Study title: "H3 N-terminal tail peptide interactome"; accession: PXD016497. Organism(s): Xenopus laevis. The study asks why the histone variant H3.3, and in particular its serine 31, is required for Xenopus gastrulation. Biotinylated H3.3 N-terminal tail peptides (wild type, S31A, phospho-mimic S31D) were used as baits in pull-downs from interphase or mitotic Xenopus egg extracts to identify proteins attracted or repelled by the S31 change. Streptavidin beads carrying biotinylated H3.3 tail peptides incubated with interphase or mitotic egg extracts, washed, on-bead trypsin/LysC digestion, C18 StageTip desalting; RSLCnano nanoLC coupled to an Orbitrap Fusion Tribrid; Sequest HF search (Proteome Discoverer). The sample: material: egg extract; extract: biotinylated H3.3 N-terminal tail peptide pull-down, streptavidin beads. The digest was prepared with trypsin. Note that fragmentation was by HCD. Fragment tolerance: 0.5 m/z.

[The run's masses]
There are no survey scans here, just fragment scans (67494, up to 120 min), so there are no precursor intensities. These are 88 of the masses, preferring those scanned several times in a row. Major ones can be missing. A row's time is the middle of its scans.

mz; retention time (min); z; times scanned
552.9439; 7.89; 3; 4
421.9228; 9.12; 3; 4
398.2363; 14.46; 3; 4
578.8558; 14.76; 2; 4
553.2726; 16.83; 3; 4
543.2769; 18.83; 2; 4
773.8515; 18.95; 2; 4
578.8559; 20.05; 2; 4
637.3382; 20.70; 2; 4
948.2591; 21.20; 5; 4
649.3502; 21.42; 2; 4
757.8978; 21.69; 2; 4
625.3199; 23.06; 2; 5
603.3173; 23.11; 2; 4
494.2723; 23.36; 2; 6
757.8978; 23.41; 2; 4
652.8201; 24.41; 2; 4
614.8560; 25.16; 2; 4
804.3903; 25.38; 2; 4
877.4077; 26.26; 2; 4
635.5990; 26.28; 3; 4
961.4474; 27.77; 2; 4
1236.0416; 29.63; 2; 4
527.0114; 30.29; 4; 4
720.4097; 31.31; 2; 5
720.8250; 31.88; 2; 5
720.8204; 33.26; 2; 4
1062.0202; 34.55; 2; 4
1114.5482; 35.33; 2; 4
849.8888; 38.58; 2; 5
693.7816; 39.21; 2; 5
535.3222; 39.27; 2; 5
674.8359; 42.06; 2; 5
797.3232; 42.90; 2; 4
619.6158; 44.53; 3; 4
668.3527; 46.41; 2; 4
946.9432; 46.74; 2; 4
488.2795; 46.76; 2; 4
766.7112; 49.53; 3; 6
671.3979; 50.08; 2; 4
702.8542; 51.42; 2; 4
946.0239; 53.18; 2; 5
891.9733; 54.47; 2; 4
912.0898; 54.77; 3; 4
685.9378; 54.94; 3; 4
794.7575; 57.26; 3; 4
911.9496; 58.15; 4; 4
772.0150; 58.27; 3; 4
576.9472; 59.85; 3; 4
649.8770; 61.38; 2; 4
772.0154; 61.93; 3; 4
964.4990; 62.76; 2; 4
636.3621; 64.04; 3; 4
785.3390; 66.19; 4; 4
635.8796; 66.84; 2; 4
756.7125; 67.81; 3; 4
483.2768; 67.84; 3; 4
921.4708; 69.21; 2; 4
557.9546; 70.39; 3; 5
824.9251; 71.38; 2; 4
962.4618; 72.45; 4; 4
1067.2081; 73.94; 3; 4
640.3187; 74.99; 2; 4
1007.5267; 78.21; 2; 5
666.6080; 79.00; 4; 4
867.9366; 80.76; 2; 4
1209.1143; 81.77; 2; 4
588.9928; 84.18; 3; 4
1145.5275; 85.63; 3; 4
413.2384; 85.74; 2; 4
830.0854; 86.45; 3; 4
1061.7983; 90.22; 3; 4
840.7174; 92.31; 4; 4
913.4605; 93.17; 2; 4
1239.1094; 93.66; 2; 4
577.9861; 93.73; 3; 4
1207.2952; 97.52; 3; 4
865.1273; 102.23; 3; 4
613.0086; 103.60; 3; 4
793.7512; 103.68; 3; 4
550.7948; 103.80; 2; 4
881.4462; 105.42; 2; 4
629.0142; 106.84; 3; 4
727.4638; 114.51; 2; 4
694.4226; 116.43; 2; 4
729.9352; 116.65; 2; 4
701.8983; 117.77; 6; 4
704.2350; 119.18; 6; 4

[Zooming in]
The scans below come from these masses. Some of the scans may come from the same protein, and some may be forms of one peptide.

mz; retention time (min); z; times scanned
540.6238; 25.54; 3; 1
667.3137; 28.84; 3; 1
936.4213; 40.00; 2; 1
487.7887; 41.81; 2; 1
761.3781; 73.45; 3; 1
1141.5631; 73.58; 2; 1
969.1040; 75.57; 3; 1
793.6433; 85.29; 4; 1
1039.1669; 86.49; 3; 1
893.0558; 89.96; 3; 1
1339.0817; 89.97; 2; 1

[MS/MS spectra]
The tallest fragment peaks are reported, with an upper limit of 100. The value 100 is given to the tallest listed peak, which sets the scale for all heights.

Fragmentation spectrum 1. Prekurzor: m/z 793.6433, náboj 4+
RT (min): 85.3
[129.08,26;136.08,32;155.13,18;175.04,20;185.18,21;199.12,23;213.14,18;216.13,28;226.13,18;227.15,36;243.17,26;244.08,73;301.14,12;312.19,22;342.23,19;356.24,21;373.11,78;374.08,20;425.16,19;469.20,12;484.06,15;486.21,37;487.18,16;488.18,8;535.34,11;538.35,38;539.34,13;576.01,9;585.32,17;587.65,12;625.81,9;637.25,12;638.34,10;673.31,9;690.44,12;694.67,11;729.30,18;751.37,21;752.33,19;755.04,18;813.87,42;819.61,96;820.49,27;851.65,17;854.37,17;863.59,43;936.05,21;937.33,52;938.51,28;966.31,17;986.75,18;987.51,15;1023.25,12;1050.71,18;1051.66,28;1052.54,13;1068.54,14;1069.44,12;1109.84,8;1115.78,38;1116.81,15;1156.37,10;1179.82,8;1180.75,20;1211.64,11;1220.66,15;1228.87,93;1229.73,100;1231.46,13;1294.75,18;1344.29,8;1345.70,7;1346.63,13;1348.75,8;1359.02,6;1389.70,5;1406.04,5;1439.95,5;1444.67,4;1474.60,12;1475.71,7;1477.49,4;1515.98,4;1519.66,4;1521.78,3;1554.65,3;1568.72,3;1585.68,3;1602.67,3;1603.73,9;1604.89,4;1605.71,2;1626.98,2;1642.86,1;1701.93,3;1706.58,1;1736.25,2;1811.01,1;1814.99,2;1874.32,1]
Assignment: NEEIVMPEEQTGLVKENYMWNVLLHR
ID confidence: confident, 99%
Competing matches: -
Ions assigned: {"819.61": "y20^3", "1228.87": "y20^2", "373.11": "b3", "244.08": "b2", "937.33": "y7", "538.35": "y4", "1115.78": "y18^2", "486.21": "b4", "227.15": "b2-NH3", "136.08": "imm Y", "938.51": "y7+i", "216.13": "a2", "312.19": "y2", "751.37": "y6", "175.04": "y1", "374.08": "b3+i", "425.16": "y3", "213.14": "y3^2", "226.13": "b2-H2O", "585.32": "b5", "851.65": "y13^2", "487.18": "b4+i", "1068.54": "y8", "539.34": "y4+i", "469.20": "b4-NH3 or y7^2", "1474.60": "y11", "1069.44": "y8+i", "673.31": "y10^2", "1345.70": "y10", "1475.71": "y11+i", "1701.93": "y13", "1602.67": "y12", "1814.99": "y14"}

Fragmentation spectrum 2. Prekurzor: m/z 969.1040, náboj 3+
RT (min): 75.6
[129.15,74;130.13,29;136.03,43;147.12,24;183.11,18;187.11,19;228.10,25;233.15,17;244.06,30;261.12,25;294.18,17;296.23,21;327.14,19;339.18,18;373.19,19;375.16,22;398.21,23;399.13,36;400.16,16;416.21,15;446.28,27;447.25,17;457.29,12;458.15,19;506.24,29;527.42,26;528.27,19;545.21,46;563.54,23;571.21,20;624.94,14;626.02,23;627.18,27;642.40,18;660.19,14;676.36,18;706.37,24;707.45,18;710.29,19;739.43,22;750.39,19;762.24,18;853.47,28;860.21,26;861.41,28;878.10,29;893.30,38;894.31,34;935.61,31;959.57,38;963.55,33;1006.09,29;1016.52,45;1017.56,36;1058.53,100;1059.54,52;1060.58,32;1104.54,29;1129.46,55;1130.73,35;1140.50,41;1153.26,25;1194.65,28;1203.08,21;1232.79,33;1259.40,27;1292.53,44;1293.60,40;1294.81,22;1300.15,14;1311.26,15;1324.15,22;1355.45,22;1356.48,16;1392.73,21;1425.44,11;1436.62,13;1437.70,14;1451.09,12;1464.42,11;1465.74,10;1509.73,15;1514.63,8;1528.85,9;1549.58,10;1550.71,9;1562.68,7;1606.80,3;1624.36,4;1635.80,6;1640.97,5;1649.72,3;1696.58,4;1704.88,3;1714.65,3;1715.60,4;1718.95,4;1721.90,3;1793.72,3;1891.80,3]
Assignment: ARYDSGQDLEEDGLNTGDFDANNIFK as its M+1 isotope
ID confidence: probable, 90%
Competing matches: -
Ions assigned: {"129.15": "y1-H2O", "136.03": "imm Y", "1140.50": "y10", "893.30": "b8", "506.24": "b4", "261.12": "y4^2", "228.10": "b2", "147.12": "y1", "706.37": "y6", "1355.45": "y12", "750.39": "a7", "373.19": "b3-H2O", "294.18": "y2", "1356.48": "y12+i", "1437.70": "b13+i", "1436.62": "b13", "1549.58": "b14", "1550.71": "b14+i", "1640.97": "y15", "1793.72": "a17"}

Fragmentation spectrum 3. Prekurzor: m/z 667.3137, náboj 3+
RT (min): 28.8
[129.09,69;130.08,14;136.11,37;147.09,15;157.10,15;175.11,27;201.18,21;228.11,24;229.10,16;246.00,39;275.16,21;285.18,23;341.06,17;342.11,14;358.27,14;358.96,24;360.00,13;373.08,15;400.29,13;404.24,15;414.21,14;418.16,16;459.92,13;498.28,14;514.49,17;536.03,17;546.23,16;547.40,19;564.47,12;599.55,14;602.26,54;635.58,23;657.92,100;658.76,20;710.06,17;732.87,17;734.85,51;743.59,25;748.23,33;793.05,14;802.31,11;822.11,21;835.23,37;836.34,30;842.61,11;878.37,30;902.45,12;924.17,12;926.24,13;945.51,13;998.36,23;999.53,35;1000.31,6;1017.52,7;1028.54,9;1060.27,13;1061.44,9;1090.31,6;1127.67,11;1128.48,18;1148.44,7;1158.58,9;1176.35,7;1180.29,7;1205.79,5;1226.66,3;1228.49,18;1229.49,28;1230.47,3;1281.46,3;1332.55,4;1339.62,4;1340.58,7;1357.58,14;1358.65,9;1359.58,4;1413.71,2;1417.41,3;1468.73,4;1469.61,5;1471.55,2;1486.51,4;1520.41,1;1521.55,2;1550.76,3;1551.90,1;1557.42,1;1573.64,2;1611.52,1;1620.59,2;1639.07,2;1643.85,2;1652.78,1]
Assignment: MNLGVQETEYSSDAAEKK
ID confidence: confident, 99%
Competing matches: -
Ions assigned: {"129.09": "y1-H2O", "246.00": "b2", "835.23": "y8", "136.11": "imm Y", "748.23": "y7", "878.37": "y16^2", "743.59": "y13^2", "358.96": "b3", "998.36": "y9", "275.16": "y2", "1228.49": "y11", "341.06": "b3-H2O", "546.23": "y5", "418.16": "y8^2", "404.24": "y3", "147.09": "y1", "1357.58": "y12", "793.05": "y14^2", "564.47": "y10^2", "1358.65": "y12+i", "1340.58": "y12-NH3", "1148.44": "b10-NH3", "1339.62": "b12"}

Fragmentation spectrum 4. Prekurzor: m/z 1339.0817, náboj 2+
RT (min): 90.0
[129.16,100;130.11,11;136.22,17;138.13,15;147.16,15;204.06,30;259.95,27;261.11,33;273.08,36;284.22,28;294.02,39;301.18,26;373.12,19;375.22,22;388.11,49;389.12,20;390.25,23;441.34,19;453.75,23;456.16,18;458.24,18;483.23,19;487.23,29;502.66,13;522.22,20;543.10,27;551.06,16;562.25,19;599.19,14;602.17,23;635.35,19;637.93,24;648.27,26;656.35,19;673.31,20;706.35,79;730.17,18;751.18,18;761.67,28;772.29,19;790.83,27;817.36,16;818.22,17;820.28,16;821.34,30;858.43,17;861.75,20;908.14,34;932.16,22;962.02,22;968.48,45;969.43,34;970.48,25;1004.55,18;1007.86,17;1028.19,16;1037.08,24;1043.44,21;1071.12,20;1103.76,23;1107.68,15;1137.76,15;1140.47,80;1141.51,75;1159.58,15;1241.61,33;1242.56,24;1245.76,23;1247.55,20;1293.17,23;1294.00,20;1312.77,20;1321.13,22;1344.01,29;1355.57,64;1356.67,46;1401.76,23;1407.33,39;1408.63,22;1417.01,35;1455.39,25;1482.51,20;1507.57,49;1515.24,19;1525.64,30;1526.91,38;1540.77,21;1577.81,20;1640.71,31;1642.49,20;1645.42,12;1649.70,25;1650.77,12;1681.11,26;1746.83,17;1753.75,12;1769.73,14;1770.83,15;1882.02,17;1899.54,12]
Assignment: YDSGQDLEEDGLNTGDFDANNIFK
ID confidence: confident, 99%
Competing matches: -
Ions assigned: {"1140.47": "y10", "706.35": "y6", "1355.57": "y12", "1356.67": "y12+i", "968.48": "y8", "294.02": "y2", "908.14": "b8", "969.43": "y8+i", "1241.61": "y11", "261.11": "b2-H2O", "1640.71": "y15", "821.34": "y7", "1525.64": "y14", "648.27": "b6-H2O", "1242.56": "y11+i", "635.35": "y5", "751.18": "a7", "551.06": "b5", "147.16": "y1", "1770.83": "y16+i", "1769.73": "y16"}

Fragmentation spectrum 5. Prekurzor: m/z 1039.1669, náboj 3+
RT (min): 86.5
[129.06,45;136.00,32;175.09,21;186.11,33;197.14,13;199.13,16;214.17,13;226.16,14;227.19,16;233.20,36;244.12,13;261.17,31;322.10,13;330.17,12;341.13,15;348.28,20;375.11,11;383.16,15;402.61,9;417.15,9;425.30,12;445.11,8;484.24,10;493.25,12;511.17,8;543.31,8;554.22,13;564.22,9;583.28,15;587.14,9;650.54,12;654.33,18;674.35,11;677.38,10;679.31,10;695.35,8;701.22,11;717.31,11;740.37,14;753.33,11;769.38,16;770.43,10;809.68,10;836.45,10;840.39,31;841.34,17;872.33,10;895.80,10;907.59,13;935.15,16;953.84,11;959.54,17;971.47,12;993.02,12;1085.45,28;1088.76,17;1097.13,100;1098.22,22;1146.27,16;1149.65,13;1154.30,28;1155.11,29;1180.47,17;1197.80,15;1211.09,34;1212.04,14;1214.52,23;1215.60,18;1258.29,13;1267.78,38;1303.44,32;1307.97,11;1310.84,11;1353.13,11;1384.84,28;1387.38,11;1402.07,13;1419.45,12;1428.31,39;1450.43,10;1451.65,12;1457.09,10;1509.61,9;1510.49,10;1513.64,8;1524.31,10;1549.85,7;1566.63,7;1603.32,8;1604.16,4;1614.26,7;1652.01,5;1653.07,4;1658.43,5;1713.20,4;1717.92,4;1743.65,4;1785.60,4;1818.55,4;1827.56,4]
Assignment: FLSYALIDPSHEGTAEGIENMADAVTHAR
ID confidence: confident, 99%
Competing matches: -
Ions assigned: {"1097.13": "y21^2", "1428.31": "y27^2", "1267.78": "y24^2", "233.20": "a2", "1211.09": "y23^2", "1303.44": "y25^2", "136.00": "imm Y", "261.17": "b2", "840.39": "y8", "1384.84": "y26^2", "1085.45": "y10", "1214.52": "y11", "175.09": "y1", "348.28": "b3 or b6^2", "654.33": "y6", "1215.60": "y11+i", "841.34": "y8+i", "769.38": "y7", "583.28": "y5", "383.16": "y3", "554.22": "a5 or b10^2", "330.17": "b3-H2O", "971.47": "y9", "493.25": "b4-H2O", "770.43": "y7+i", "484.24": "y4", "677.38": "b6-H2O", "564.22": "b5-H2O", "543.31": "y10^2", "511.17": "b4", "1513.64": "y14", "695.35": "b6", "1566.63": "y15-H2O"}

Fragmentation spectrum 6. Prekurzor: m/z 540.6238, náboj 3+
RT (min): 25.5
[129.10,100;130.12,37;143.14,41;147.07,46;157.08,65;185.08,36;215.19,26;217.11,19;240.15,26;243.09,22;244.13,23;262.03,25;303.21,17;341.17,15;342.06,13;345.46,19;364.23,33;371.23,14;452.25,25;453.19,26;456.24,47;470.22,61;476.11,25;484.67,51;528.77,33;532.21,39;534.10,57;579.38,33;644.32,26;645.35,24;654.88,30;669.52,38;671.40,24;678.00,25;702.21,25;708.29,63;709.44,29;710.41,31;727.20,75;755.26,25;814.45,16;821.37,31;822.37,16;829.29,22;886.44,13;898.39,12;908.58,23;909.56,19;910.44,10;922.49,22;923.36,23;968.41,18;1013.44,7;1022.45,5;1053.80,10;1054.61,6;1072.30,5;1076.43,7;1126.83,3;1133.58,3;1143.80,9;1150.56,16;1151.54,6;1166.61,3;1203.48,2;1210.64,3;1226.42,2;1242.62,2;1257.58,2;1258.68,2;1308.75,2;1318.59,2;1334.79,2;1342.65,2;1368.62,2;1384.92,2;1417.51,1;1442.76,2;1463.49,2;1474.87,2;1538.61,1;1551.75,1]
Assignment: KQNVPMTLEEFRK
ID confidence: confident, 99%
Competing matches: -
Ions assigned: {"129.10": "y1-H2O or b2^2", "708.29": "y5", "470.22": "b4", "147.07": "y1", "579.38": "y4", "821.37": "y6", "709.44": "y5+i", "240.15": "b2-NH3", "452.25": "b4-H2O", "922.49": "y7", "303.21": "y2", "1150.56": "y9", "822.37": "y6+i", "341.17": "b6-NH3^2 or b6-H2O^2", "371.23": "b3", "1151.54": "y9+i", "1133.58": "y9-NH3"}

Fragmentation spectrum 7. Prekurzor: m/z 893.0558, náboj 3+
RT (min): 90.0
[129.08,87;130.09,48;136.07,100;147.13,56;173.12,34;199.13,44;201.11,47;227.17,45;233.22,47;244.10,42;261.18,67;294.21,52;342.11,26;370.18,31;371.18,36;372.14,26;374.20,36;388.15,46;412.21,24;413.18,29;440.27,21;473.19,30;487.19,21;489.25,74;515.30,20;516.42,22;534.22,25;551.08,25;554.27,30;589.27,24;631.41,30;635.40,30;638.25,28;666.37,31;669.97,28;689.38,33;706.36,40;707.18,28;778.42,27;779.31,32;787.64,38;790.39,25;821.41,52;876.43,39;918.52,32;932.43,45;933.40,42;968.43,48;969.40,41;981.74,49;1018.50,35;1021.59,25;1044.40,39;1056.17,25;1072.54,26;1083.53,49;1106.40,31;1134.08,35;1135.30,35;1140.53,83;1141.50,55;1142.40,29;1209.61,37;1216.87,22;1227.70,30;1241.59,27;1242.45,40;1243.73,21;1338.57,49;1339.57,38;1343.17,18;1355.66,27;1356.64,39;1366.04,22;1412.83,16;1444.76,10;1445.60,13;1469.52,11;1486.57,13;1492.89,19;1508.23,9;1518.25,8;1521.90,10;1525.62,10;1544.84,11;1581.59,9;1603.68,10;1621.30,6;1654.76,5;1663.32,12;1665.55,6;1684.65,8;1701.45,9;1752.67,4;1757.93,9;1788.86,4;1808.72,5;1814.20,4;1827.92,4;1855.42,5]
Same neutral mass as scan 4, at another charge and at about the same time. Recurring here: that scan's y5, y6, y7, y8, y10, y11, y12 and y14.
Assignment: YDSGQDLEEDGLNTGDFDANNIFK
ID confidence: confident, 99%
Competing matches: -
Ions assigned: {"136.07": "imm Y", "129.08": "y1-H2O", "1140.53": "y10", "261.18": "y4^2 or b2-H2O", "147.13": "y1", "1141.50": "y10+i", "294.21": "y2", "821.41": "y7", "1083.53": "y9", "968.43": "y8", "706.36": "y6", "1209.61": "b11", "779.31": "b7", "666.37": "b6", "635.40": "y5", "638.25": "a6", "1355.66": "y12", "1241.59": "y11", "551.08": "b5", "534.22": "b5-NH3", "1525.62": "y14", "1752.67": "y16-NH3"}

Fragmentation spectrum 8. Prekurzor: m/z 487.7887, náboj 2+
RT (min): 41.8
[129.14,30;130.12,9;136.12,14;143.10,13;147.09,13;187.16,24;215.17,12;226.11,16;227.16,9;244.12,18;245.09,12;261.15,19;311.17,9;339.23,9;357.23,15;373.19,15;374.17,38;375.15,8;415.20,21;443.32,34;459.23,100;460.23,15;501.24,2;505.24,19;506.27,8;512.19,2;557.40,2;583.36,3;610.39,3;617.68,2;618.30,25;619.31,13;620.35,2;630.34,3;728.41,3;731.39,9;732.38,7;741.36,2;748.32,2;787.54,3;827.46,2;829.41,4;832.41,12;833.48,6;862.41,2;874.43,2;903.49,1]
Assignment: AATLIMLNK
ID confidence: confident, 99%
Competing matches: -
Ions assigned: {"374.17": "y3", "443.32": "y8-H2O^2", "129.14": "y1-H2O", "618.30": "y5", "261.15": "y2", "505.24": "y4", "244.12": "b3", "226.11": "b3-H2O", "357.23": "b4", "147.09": "y1", "619.31": "y5+i", "143.10": "b2", "832.41": "y7", "339.23": "b4-H2O", "731.39": "y6", "506.27": "y4+i", "375.15": "y3+i", "833.48": "y7+i", "583.36": "b6-H2O", "903.49": "y8"}

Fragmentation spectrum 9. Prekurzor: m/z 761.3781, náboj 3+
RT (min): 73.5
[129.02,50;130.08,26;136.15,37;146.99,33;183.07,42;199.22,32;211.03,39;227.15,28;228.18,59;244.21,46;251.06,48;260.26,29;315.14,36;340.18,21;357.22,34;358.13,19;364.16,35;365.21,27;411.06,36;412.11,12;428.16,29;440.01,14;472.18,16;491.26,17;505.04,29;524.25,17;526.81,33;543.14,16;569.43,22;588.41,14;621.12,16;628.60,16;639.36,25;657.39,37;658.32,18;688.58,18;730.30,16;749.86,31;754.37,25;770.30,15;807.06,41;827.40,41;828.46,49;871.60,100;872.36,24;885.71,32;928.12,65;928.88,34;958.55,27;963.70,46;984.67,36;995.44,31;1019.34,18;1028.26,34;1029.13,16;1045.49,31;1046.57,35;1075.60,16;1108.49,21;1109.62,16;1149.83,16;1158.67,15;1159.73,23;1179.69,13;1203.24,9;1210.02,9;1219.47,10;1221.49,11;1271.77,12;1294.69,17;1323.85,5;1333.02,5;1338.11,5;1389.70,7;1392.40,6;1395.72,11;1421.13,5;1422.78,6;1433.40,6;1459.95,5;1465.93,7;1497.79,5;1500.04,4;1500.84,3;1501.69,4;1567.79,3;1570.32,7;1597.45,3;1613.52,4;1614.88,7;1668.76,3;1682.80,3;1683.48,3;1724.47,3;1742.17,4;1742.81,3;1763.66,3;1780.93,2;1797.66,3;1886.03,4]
Assignment: LNEAIEDCTNAIKLDDTYIK
ID confidence: confident, 99%
Competing matches: -
Ions assigned: {"871.60": "y15^2", "928.12": "y16^2", "228.18": "b2", "129.02": "y1-H2O", "963.70": "y17^2", "807.06": "y14^2", "136.15": "imm Y", "1028.26": "y18^2", "357.22": "b3", "146.99": "y1", "995.44": "y8", "749.86": "y13^2", "428.16": "b4", "260.26": "y2", "639.36": "y5", "754.37": "y6", "340.18": "b3-NH3", "1108.49": "y9", "524.25": "y4", "1109.62": "y9+i", "1179.69": "y10", "1497.79": "y13"}

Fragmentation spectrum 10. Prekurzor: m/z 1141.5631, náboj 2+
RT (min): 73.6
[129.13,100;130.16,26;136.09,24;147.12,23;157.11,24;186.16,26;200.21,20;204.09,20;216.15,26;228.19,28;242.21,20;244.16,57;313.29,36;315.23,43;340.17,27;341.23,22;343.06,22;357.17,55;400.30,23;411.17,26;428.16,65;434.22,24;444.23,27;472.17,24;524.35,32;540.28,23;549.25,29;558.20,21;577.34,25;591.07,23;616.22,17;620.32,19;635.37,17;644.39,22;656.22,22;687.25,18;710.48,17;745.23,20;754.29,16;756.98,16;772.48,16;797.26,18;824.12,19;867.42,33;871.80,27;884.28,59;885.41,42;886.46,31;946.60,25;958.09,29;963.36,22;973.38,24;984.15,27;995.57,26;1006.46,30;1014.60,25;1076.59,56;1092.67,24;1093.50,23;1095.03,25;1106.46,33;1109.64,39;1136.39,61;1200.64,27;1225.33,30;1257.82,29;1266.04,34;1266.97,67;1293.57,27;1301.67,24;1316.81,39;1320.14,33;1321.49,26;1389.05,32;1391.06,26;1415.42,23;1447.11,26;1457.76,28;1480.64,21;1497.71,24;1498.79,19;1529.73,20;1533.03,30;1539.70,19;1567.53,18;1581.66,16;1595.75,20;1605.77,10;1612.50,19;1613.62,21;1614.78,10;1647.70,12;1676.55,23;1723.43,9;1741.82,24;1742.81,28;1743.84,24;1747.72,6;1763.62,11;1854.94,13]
The same neutral mass as scan 9, at another charge and at about the same time. Recurring here: scan 9's b2, b3, b4, y1, y4, y6, y8 and y13.
Assignment: LNEAIEDCTNAIKLDDTYIK
ID confidence: confident, 99%
Competing matches: -
Ions assigned: {"129.13": "y1-H2O", "428.16": "b4", "357.17": "b3", "867.42": "y7", "524.35": "y4", "1742.81": "y15+i", "228.19": "b2", "1293.57": "y11", "340.17": "b3-NH3", "411.17": "b4-NH3", "995.57": "y8", "1497.71": "y13", "136.09": "imm Y", "1741.82": "y15", "147.12": "y1", "400.30": "a4", "1480.64": "y13-NH3", "1595.75": "y14-NH3", "200.21": "a2", "242.21": "y2-H2O", "1498.79": "y13+i", "754.29": "y6", "1854.94": "y16"}

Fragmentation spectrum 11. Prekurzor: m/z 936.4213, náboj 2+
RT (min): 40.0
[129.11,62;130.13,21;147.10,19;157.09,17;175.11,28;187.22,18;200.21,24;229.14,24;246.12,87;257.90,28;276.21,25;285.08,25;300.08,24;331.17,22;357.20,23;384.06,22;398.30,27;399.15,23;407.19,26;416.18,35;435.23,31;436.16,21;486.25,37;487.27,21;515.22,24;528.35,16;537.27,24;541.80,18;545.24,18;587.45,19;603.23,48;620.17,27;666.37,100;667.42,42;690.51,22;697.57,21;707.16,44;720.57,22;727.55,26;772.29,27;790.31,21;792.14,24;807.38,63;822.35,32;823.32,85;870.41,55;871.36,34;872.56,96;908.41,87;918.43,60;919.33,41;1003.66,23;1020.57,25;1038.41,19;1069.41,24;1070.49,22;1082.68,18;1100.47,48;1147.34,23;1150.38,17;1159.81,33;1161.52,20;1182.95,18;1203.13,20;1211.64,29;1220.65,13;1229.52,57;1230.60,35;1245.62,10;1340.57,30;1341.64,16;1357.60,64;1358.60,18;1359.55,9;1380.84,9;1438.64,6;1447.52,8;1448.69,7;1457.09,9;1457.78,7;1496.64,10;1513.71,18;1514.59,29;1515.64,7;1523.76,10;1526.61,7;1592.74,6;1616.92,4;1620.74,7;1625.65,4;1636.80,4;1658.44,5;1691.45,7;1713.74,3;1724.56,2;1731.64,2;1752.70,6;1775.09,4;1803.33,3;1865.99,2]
Against scan 3, this peptide measures about 128.09 Da lighter. Recurring here: scan 3's b2 and y1. Shifted by that mass: scan 3's y3 to 276.21 (y2 here), y7 to 620.17 (y6 here), y8 to 707.16 (y7 here), y9 to 870.41 (y8 here), y11 to 1100.47 (y10 here).
Assignment: MNLGVQETEYSSDAAEK
ID confidence: confident, 99%
Competing matches: -
Ions assigned: {"246.12": "b2", "1357.60": "y12", "129.11": "y1-H2O", "1229.52": "y11", "870.41": "y8", "603.23": "y6-NH3", "1100.47": "y10", "707.16": "y7", "1230.60": "y11+i", "416.18": "b4", "871.36": "y8+i", "1340.57": "y12-NH3", "398.30": "b4-H2O", "772.29": "b7", "620.17": "y6", "276.21": "y2", "515.22": "b5", "229.14": "b2-NH3", "331.17": "a3", "147.10": "y1", "1513.71": "y14", "1358.60": "y12+i", "1341.64": "y12-NH3+i", "1496.64": "y14-NH3", "1438.64": "y13-H2O"}

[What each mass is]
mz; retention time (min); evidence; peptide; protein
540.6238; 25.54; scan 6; KQNVPMTLEEFRK; gbf1.L
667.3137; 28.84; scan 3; MNLGVQETEYSSDAAEKK; gbf1.L
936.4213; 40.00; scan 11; MNLGVQETEYSSDAAEK; gbf1.L
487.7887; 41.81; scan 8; AATLIMLNK; dnajc7.L
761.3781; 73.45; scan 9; LNEAIEDCTNAIKLDDTYIK; dnajc7.L
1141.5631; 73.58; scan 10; LNEAIEDCTNAIKLDDTYIK; dnajc7.L
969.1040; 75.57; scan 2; ARYDSGQDLEEDGLNTGDFDANNIFK as its M+1 isotope; dnajc7.L
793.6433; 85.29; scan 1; NEEIVMPEEQTGLVKENYMWNVLLHR; gbf1.L
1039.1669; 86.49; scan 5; FLSYALIDPSHEGTAEGIENMADAVTHAR; gbf1.L
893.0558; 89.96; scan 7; YDSGQDLEEDGLNTGDFDANNIFK; dnajc7.L
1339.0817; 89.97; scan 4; YDSGQDLEEDGLNTGDFDANNIFK; dnajc7.L

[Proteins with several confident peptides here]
- Scans 1, 3, 5, 6 and 11: 5 peptides of Golgi-specific brefeldin A-resistance guanine nucleotide exchange factor 1 (gbf1.L, A0A8J1L5D9). These scans cover residues 92-120, 702-719, 888-900 and 925-950 of its 1889 residues.
- Scans 2, 4, 7, 8, 9 and 10: 4 peptides of DnaJ homolog subfamily C member 7 (dnajc7.L, A0A1L8ERN9). These scans cover residues 68-76, 309-328 and 444-469 of its 493 residues.